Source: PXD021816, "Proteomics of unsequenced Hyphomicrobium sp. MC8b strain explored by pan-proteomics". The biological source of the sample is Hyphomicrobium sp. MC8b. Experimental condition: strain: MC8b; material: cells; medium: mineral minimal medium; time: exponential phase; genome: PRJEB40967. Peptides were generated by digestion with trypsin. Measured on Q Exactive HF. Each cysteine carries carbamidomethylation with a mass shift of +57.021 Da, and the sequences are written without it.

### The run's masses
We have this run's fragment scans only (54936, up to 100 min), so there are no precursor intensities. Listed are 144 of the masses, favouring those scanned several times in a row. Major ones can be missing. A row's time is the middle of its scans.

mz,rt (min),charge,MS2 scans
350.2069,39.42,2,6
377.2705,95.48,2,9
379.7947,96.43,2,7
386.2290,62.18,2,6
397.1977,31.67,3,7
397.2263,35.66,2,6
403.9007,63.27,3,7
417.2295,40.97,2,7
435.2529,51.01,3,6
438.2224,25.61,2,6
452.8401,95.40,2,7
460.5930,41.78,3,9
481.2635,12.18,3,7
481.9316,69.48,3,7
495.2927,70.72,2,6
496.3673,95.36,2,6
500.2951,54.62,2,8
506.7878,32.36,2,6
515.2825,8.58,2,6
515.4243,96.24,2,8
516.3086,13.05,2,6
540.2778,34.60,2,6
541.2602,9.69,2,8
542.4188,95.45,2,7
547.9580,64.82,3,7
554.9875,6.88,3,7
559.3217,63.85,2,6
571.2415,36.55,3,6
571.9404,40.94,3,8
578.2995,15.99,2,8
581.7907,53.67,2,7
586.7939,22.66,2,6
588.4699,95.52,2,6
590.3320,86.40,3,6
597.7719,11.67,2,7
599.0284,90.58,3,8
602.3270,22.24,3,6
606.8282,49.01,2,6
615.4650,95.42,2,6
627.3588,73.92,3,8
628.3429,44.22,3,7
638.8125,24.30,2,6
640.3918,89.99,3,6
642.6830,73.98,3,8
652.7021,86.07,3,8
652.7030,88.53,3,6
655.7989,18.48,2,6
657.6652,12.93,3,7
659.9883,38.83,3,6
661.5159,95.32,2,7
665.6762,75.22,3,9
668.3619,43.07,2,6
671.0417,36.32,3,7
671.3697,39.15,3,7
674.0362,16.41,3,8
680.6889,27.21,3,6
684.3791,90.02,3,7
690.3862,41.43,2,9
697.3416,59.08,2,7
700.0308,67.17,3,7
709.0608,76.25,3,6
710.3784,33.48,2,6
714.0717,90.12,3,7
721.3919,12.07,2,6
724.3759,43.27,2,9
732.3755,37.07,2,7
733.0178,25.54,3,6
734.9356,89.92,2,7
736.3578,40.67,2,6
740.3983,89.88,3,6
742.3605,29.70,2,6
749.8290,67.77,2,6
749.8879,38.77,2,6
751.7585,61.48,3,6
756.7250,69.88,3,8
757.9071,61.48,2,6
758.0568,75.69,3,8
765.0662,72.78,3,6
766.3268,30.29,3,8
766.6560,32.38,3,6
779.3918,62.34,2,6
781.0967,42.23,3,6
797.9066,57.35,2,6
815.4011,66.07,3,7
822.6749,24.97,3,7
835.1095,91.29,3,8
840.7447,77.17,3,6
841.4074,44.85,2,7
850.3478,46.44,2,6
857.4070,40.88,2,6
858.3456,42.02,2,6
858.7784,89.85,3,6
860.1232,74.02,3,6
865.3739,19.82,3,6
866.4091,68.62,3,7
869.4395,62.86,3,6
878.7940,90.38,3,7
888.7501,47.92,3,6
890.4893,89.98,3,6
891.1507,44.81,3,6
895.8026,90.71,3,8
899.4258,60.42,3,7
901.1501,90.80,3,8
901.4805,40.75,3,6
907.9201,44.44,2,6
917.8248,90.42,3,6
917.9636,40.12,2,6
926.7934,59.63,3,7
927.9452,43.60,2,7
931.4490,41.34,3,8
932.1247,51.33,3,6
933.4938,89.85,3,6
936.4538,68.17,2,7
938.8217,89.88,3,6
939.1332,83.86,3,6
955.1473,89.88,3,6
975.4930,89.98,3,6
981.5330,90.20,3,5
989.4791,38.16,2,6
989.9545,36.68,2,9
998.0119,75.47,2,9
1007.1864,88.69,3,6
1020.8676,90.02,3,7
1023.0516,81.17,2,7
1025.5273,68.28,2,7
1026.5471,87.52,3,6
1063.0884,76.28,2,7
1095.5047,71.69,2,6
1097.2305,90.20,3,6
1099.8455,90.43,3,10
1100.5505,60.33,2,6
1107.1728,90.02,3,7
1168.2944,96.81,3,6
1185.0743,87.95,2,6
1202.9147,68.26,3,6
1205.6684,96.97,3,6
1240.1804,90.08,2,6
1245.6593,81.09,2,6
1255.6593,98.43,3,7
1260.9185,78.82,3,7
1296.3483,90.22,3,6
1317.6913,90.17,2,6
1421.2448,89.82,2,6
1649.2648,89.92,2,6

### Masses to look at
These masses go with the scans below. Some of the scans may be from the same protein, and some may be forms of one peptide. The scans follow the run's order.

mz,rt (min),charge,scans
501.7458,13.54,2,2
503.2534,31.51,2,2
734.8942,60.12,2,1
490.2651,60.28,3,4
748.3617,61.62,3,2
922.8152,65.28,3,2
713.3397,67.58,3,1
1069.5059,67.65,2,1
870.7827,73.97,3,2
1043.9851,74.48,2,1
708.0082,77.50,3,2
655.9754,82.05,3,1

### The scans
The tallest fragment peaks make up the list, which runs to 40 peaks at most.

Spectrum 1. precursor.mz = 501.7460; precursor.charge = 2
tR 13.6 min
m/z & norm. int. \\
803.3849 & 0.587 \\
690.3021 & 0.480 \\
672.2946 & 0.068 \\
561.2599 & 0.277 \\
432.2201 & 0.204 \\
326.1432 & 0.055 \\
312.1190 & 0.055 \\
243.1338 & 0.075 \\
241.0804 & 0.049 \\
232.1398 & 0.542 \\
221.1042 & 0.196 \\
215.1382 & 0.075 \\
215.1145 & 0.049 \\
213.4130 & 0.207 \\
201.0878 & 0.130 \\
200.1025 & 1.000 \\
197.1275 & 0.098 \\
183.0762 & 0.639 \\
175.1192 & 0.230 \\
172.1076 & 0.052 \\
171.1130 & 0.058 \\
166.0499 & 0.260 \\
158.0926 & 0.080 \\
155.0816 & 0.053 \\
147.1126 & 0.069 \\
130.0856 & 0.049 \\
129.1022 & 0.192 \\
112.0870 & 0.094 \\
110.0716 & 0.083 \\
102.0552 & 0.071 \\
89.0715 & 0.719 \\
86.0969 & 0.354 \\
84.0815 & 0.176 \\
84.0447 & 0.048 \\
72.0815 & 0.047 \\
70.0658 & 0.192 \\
What each peak is:
y1 +R: 175.1192
y2 +G: 232.1398
y4 +AE: 432.2201
y5 +E: 561.2599
y6 +E: 690.3021
y7 +I: 803.3849
b2 +AQ: 200.1025
y1-17: 158.0926
y2-17: 215.1145
y6-18: 672.2946
b2-17: 183.0762
a2: 172.1076
EA internal: 201.0878
IE-28 internal: 215.1382
IE internal: 243.1338
E-18 immonium: 84.0447
L/I immonium: 86.0969
E immonium: 102.0552
R-17 immonium: 112.0870
Best match: AQIEEAEGR
Confidence in the match: firm, 99%
Runners-up: -

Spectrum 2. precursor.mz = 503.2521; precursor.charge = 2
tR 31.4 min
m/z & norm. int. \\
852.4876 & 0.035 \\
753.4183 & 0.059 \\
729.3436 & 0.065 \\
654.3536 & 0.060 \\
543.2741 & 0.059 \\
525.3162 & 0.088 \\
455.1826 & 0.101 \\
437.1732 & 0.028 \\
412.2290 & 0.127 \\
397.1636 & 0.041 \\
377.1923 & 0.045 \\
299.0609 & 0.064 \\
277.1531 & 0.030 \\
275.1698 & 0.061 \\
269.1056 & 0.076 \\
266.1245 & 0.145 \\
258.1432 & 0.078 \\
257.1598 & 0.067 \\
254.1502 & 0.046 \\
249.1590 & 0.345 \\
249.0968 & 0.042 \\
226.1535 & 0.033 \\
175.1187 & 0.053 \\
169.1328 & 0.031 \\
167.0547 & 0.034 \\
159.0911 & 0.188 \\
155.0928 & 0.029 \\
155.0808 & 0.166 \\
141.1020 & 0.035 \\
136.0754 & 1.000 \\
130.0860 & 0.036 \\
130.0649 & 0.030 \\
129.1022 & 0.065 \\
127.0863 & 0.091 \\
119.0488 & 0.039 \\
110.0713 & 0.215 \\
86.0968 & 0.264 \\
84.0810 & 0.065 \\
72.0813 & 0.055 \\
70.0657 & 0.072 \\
What each peak is:
y2 +QK: 275.1698
y3 +H: 412.2290
y4 +M: 543.2741
y5 +W: 729.3436
b2 +YL: 277.1531
y1-18: 129.1022
y1-17: 130.0860
y2-18: 257.1598
y2-17: 258.1432
a2: 249.1590
HQ internal: 266.1245
MH internal: 269.1056
MHQ internal: 397.1636
WMH internal: 455.1826
K-17 immonium: 84.0810
L/I immonium: 86.0968
H immonium: 110.0713
Y immonium: 136.0754
W immonium: 159.0911
Best match: YLWMHQK
Confidence in the match: firm, 98%
Runners-up: -

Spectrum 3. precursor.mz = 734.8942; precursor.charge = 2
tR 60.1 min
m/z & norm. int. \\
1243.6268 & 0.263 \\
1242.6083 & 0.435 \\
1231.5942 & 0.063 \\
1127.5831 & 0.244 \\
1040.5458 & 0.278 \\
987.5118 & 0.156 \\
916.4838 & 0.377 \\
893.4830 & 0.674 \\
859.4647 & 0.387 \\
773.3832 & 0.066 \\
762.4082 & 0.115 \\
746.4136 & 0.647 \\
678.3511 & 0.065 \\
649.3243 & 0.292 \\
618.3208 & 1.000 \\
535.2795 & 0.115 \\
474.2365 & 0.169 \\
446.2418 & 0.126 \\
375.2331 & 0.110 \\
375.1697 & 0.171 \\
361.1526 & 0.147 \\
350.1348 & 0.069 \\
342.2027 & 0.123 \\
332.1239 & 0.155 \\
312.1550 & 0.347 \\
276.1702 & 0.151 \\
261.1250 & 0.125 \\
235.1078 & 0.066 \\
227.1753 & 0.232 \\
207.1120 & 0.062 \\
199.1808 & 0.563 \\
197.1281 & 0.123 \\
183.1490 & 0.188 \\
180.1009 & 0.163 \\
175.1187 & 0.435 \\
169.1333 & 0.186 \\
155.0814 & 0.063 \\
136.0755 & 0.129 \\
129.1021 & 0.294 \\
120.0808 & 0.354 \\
What each peak is:
y1 +R: 175.1187
y3 +TV: 375.2331
y6 +GGE: 618.3208
y7 +K: 746.4136
y8 +F: 893.4830
y9 +F: 1040.5458
y10 +S: 1127.5831
y11 +D: 1242.6083
y12^2+ +L: 678.3511
b2 +LL: 227.1753
b3 +D: 342.2027
a2: 199.1808
SF-28 internal: 207.1120
SF internal: 235.1078
FK internal: 276.1702
DSF-18 internal: 332.1239
DSF internal: 350.1348
F immonium: 120.0808
Best match: LLDSFFKGGETVR
Confidence in the match: firm, 99%
Runners-up: -

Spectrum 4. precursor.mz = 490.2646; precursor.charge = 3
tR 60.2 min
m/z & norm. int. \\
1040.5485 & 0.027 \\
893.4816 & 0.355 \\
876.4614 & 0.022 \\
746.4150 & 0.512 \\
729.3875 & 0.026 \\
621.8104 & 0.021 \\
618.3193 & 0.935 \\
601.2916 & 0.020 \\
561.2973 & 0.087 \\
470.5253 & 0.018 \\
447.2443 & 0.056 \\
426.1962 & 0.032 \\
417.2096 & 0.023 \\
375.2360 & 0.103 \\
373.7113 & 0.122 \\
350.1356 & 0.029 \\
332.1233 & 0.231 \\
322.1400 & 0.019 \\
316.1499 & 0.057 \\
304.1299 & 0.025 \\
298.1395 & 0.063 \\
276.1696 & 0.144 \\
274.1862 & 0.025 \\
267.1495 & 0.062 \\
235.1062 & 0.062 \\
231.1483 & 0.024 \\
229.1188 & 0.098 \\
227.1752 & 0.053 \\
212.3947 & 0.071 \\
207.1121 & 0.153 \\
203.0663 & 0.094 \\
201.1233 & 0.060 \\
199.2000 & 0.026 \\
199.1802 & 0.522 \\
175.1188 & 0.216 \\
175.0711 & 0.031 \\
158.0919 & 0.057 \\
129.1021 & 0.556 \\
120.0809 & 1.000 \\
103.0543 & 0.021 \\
The same neutral mass as scan 3, in a different charge state and at about the same time. Shared peaks include scan 3's b2, y1, y3, y6, y7, y8 and y9.
What each peak is:
y1 +R: 175.1188
y2 +V: 274.1862
y3 +T: 375.2360
y5 +GE: 561.2973
y6 +G: 618.3193
y7 +K: 746.4150
y7^2+: 373.7113
y8 +F: 893.4816
y8^2+: 447.2443
y9 +F: 1040.5485
y11^2+ +DS: 621.8104
b2 +LL: 227.1752
y1-17: 158.0919
y6-17: 601.2916
y7-17: 729.3875
y8-17: 876.4614
a2: 199.1802
DS-28 internal: 175.0711
TV internal: 201.1233
DS internal: 203.0663
SF-28 internal: 207.1121
LD internal: 229.1188
SF internal: 235.1062
FK internal: 276.1696
LDS-18 internal: 298.1395
LDS internal: 316.1499
DSF-18 internal: 332.1233
DSF internal: 350.1356
F immonium: 120.0809
Best match: LLDSFFKGGETVR
Confidence in the match: firm, 99%
Runners-up: -

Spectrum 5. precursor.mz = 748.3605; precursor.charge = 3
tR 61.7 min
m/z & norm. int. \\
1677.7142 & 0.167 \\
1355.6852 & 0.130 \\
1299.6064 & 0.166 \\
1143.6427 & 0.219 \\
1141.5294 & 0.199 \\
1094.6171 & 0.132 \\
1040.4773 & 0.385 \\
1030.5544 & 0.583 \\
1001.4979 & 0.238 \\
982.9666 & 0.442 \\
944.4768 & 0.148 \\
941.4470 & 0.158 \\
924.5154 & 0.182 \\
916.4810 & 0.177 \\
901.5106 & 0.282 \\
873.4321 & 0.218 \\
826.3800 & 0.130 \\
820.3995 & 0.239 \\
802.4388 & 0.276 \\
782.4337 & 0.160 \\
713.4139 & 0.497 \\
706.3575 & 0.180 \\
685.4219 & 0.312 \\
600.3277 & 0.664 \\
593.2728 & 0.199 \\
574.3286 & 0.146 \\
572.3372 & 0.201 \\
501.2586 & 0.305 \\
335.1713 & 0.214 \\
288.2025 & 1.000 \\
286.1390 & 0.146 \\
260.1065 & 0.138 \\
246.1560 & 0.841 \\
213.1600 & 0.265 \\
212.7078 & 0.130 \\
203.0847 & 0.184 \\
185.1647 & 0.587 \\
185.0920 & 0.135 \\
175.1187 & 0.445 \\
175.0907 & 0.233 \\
What each peak is:
y1 +R: 175.1187
y2 +A: 246.1560
y5 +TMD: 593.2728
y6 +L: 706.3575
y7 +N: 820.3995
y9 +GY: 1040.4773
y10 +T: 1141.5294
y12 +GT: 1299.6064
b5: 501.2586
b6 +V: 600.3277
b7 +I: 713.4139
b8 +C: 873.4321
b9 +A: 944.4768
b10 +G: 1001.4979
a6: 572.3372
a7: 685.4219
a9: 916.4810
VI-28 internal: 185.1647
VI internal: 213.1600
Best match: RGGMVVICAGTTGYNLTMDAR
Confidence in the match: firm, 99%
Runners-up: -

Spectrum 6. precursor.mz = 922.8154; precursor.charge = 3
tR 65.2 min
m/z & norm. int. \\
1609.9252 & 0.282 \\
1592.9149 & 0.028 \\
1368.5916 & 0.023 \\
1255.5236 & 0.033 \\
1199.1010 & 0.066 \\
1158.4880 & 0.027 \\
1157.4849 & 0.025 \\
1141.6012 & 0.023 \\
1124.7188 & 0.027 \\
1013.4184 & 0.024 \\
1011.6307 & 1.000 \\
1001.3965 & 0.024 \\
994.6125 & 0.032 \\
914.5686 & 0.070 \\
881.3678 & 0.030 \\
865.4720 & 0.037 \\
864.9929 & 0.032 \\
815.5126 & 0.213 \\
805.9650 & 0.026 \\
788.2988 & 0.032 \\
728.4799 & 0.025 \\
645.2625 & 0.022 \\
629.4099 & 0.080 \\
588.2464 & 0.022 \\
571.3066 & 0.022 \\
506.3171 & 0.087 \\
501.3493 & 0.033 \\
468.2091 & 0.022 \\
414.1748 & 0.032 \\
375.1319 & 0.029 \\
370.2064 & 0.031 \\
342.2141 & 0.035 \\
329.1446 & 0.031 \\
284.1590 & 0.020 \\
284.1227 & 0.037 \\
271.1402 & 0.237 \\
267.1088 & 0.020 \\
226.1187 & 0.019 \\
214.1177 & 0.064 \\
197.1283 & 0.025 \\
What each peak is:
y4: 501.3493
y5 +Q: 629.4099
y6 +V: 728.4799
y7 +S: 815.5126
y8 +V: 914.5686
y9 +P: 1011.6307
y9^2+: 506.3171
y10 +I: 1124.7188
y15: 1609.9252
y20^2+: 1141.6012
y21^2+ +D: 1199.1010
b3 +GVN: 271.1402
b4 +V: 370.2064
b6 +DC: 645.2625
b10: 1157.4849
y9-17: 994.6125
y15-17: 1592.9149
y16-18^2+: 864.9929
y16-17^2+: 865.4720
b5-17: 468.2091
a4: 342.2141
PV internal: 197.1283
VN internal: 214.1177
EH internal: 267.1088
PGE internal: 284.1227
PVS internal: 284.1590
NVD internal: 329.1446
VDC internal: 375.1319
FEH internal: 414.1748
b10 isotope: 1158.4880
Best match: GVNVDCVFEHPGETTIPVSVQVVKR
Confidence in the match: firm, 99%
Runners-up: -

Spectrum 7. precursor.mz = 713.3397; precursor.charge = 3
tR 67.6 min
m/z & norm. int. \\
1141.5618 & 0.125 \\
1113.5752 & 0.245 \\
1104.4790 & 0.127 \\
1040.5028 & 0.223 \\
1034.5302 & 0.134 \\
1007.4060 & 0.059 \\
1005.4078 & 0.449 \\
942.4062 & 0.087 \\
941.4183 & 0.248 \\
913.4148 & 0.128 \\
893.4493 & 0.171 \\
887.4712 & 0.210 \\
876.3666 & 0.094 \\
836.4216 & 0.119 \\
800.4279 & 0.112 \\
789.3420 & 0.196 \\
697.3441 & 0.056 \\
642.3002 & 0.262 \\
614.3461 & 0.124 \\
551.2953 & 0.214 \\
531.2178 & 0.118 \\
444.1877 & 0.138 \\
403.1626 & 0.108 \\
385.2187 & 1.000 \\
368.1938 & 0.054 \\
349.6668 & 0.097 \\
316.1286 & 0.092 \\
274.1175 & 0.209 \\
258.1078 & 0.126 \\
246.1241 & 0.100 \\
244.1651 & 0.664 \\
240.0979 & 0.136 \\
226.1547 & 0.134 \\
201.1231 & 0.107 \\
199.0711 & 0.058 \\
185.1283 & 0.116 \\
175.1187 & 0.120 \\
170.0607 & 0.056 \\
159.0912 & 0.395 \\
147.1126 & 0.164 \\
What each peak is:
y1 +K: 147.1126
y2 +P: 244.1651
y5 +EQI: 614.3461
y6 +W: 800.4279
y7 +S: 887.4712
y8 +F: 1034.5302
b3 +RID: 385.2187
b5 +PC: 642.3002
b6 +M(+15.99): 789.3420
b7 +S: 876.3666
b8 +E: 1005.4078
b9 +V: 1104.4790
y2-18: 226.1547
b3-17: 368.1938
b8-64: 941.4183
EQ-18 internal: 240.0979
SW-28 internal: 246.1241
EQ internal: 258.1078
SW internal: 274.1175
WE internal: 316.1286
SWE internal: 403.1626
WEQ internal: 444.1877
SWEQ internal: 531.2178
W immonium: 159.0912
Best match: RIDPCM(+15.99)SEVFSWEQIPK
Confidence in the match: firm, 99%
Runners-up: -

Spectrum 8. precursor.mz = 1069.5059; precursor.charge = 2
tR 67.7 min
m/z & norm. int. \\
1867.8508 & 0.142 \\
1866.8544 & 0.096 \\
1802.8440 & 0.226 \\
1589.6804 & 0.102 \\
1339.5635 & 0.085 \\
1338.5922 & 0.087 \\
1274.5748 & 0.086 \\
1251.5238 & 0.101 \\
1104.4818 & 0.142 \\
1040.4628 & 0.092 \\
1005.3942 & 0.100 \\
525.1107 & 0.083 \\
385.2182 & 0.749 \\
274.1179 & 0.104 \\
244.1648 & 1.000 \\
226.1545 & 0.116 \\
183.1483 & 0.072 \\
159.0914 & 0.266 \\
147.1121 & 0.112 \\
The same neutral mass as scan 7, at another charge and at about the same time. Recurring here: scan 7's b3, b8, b9, y1 and y2.
What each peak is:
y1 +K: 147.1121
y2 +P: 244.1648
b3 +RID: 385.2182
b8: 1005.3942
b9 +V: 1104.4818
b11 +FS: 1338.5922
y2-18: 226.1545
b11-64: 1274.5748
SW internal: 274.1179
W immonium: 159.0914
Best match: RIDPCM(+15.99)SEVFSWEQIPK
Confidence in the match: good, 90%
Runners-up: -

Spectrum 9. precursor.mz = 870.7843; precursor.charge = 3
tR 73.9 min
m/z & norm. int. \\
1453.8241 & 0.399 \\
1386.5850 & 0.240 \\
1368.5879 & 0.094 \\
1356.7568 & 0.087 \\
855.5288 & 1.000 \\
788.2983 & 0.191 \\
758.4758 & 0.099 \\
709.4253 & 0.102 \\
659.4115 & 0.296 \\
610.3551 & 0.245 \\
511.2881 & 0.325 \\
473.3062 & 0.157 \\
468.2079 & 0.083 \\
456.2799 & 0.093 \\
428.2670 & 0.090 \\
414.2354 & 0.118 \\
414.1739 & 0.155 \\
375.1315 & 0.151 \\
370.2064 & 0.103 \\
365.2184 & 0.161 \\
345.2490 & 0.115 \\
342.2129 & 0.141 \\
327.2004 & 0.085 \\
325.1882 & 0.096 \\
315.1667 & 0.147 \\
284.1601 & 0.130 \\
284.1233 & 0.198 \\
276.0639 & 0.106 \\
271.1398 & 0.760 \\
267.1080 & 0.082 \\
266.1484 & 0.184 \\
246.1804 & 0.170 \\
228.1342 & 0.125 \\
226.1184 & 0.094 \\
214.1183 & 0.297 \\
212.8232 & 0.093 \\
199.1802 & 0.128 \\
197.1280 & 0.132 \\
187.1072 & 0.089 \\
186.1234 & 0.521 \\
Against scan 6, the neutral mass is about 156.09 Da lighter. Shared peaks include that scan's b3 and b4. Shifted by that mass: that scan's y4 to 345.2490 (y3 here), y5 to 473.3062 (y4 here), y7 to 659.4115 (y6 here), y8 to 758.4758 (y7 here), y9 to 855.5288 (y8 here).
What each peak is:
y2 +VK: 246.1804
y3 +V: 345.2490
y4 +Q: 473.3062
y6 +SV: 659.4115
y7 +V: 758.4758
y8 +P: 855.5288
y8^2+: 428.2670
y14: 1453.8241
b3 +GVN: 271.1398
b4 +V: 370.2064
y4-17: 456.2799
b5-17: 468.2079
a4: 342.2129
VN-28 internal: 186.1234
VS internal: 187.1072
PV internal: 197.1280
VN internal: 214.1183
VQ internal: 228.1342
PVS-18 internal: 266.1484
EH internal: 267.1080
DC internal: 276.0639
PGE internal: 284.1233
PVS internal: 284.1601
SVQ internal: 315.1667
VQV internal: 327.2004
VDC internal: 375.1315
FEH internal: 414.1739
VSVQ internal: 414.2354
PVSVQ internal: 511.2881
PVSVQV internal: 610.3551
Best match: GVNVDCVFEHPGETTIPVSVQVVK
Confidence in the match: good, 90%
Runners-up: -

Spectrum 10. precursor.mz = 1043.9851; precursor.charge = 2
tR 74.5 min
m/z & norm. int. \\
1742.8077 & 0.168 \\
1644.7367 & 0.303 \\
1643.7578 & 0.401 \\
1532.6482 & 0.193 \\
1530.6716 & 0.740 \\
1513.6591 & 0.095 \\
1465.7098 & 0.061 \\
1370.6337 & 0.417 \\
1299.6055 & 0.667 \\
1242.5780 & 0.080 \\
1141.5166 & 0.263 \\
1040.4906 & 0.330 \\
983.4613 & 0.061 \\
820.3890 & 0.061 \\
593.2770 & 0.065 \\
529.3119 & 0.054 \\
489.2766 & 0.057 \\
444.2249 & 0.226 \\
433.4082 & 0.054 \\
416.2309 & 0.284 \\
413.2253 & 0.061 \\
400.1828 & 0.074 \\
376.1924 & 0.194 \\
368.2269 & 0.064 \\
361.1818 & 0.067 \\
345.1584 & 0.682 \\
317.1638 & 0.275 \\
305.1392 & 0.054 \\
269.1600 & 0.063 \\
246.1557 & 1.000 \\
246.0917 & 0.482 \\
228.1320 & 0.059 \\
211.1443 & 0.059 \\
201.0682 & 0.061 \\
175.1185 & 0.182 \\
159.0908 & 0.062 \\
Against scan 5, the neutral mass is about 156.10 Da lighter. The peaks in common include that scan's y1, y2, y5, y7, y9, y10 and y12. Moved by the same mass: scan 5's b5 to 345.1584 (b4 here), b6 to 444.2249 (b5 here).
What each peak is:
y1 +R: 175.1185
y2 +A: 246.1557
y3 +D: 361.1818
y5 +TM: 593.2770
y7 +NL: 820.3890
y8 +Y: 983.4613
y9 +G: 1040.4906
y10 +T: 1141.5166
y11 +T: 1242.5780
y12 +G: 1299.6055
y13 +A: 1370.6337
y14 +C: 1530.6716
y15 +I: 1643.7578
y16 +V: 1742.8077
b3 +GGM: 246.0917
b4 +V: 345.1584
b5 +V: 444.2249
y14-17: 1513.6591
a4: 317.1638
a5: 416.2309
NL internal: 228.1320
Best match: GGMVVICAGTTGYNLTMDAR
Confidence in the match: firm, 99%
Runners-up: -

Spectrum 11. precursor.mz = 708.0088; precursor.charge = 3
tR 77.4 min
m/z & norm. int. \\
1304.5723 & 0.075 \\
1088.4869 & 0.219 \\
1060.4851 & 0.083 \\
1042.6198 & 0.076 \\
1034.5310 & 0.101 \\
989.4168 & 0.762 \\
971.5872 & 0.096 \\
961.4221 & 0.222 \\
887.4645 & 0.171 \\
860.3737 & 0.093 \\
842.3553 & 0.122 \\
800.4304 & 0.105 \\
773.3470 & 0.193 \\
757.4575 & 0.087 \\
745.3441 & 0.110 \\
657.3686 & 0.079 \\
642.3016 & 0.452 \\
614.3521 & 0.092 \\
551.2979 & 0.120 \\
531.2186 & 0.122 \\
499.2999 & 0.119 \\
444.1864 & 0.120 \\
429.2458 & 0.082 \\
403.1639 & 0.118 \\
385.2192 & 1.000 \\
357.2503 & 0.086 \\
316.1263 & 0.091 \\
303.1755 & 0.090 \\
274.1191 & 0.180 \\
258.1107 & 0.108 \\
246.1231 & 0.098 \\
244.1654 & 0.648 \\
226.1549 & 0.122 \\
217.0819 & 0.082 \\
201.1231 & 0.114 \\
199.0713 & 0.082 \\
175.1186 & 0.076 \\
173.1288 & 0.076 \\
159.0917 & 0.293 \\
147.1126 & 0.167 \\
Compared with scan 8, the neutral mass is about 15.99 Da lighter. The peaks in common include that scan's b3, y1 and y2. Moved by the same mass: scan 8's b8 to 989.4168, b9 to 1088.4869.
What each peak is:
y1 +K: 147.1126
y2 +P: 244.1654
y3 +I: 357.2503
y5 +EQ: 614.3521
y6 +W: 800.4304
y7 +S: 887.4645
y8 +F: 1034.5310
b3 +RID: 385.2192
b5 +PC: 642.3016
b6 +M: 773.3470
b7 +S: 860.3737
b8 +E: 989.4168
b9 +V: 1088.4869
y2-18: 226.1549
b11-18: 1304.5723
a6: 745.3441
a8: 961.4221
a9: 1060.4851
SE-18 internal: 199.0713
SE internal: 217.0819
SW-28 internal: 246.1231
EQ internal: 258.1107
SW internal: 274.1191
SWE internal: 403.1639
WEQ internal: 444.1864
SWEQ internal: 531.2186
W immonium: 159.0917
Best match: RIDPCMSEVFSWEQIPK
Confidence in the match: firm, 99%
Runners-up: -

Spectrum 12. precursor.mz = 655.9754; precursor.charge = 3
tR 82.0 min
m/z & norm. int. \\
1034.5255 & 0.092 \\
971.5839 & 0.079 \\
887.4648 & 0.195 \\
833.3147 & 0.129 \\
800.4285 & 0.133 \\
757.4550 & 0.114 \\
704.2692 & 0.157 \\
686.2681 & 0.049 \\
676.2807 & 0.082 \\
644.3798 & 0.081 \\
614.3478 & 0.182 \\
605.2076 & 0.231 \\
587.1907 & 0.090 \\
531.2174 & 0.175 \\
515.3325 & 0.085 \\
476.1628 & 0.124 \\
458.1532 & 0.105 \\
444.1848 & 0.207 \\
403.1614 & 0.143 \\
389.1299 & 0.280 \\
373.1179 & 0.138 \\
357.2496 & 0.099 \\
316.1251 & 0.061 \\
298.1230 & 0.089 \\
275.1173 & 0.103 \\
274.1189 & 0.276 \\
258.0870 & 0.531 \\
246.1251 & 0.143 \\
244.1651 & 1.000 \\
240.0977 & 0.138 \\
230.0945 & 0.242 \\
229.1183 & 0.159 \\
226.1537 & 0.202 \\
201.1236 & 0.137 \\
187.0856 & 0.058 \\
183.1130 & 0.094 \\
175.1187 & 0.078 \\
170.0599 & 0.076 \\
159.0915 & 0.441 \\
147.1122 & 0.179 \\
Compared with scan 11, the neutral mass is about 156.10 Da lighter. Shared peaks include scan 11's y1, y2, y3, y5, y6, y7 and y8. Shifted by that mass: scan 11's b3 to 229.1183 (b2 here), b7 to 704.2692 (b6 here), b8 to 833.3147 (b7 here).
What each peak is:
y1 +K: 147.1122
y2 +P: 244.1651
y3 +I: 357.2496
y5 +EQ: 614.3478
y6 +W: 800.4285
y7 +S: 887.4648
y8 +F: 1034.5255
b2 +ID: 229.1183
b6: 704.2692
b7 +E: 833.3147
y2-18: 226.1537
b6-18: 686.2681
a2: 201.1236
a6: 676.2807
SW-28 internal: 246.1251
SW internal: 274.1189
DPC internal: 373.1179
PCM internal: 389.1299
SWE internal: 403.1614
WEQ internal: 444.1848
PCMS internal: 476.1628
SWEQ internal: 531.2174
PCMSE internal: 605.2076
W immonium: 159.0915
Best match: IDPCMSEVFSWEQIPK
Confidence in the match: firm, 99%
Runners-up: -

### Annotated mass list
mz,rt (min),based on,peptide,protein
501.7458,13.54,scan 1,AQIEEAEGR,-
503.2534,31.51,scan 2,YLWMHQK,Crotonyl-CoA carboxylase/reductase (A0A1I7MTN1)
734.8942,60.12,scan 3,LLDSFFKGGETVR,-
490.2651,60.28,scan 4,LLDSFFKGGETVR,-
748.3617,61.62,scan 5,RGGMVVICAGTTGYNLTMDAR,Crotonyl-CoA carboxylase/reductase (A0A1I7MTN1)
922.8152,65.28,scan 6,GVNVDCVFEHPGETTIPVSVQVVKR,Crotonyl-CoA carboxylase/reductase (A0A1I7MTN1)
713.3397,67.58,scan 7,RIDPCM(+15.99)SEVFSWEQIPK,Crotonyl-CoA carboxylase/reductase (A0A1I7MTN1)
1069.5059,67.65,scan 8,RIDPCM(+15.99)SEVFSWEQIPK,Crotonyl-CoA carboxylase/reductase (A0A1I7MTN1)
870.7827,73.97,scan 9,GVNVDCVFEHPGETTIPVSVQVVK,Crotonyl-CoA carboxylase/reductase (A0A1I7MTN1)
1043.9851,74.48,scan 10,GGMVVICAGTTGYNLTMDAR,Crotonyl-CoA carboxylase/reductase (A0A1I7MTN1)
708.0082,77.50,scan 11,RIDPCMSEVFSWEQIPK,Crotonyl-CoA carboxylase/reductase (A0A1I7MTN1)
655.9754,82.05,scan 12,IDPCMSEVFSWEQIPK,Crotonyl-CoA carboxylase/reductase (A0A1I7MTN1)

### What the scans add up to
- Scans 2, 5, 6, 7, 8, 9, 10, 11 and 12: 7 peptides of Crotonyl-CoA carboxylase/reductase (SAMN04488557_0099, A0A1I7MTN1, Hyphomicrobium facile). These scans cover residues 306-357 and 381-397 of its 437 residues.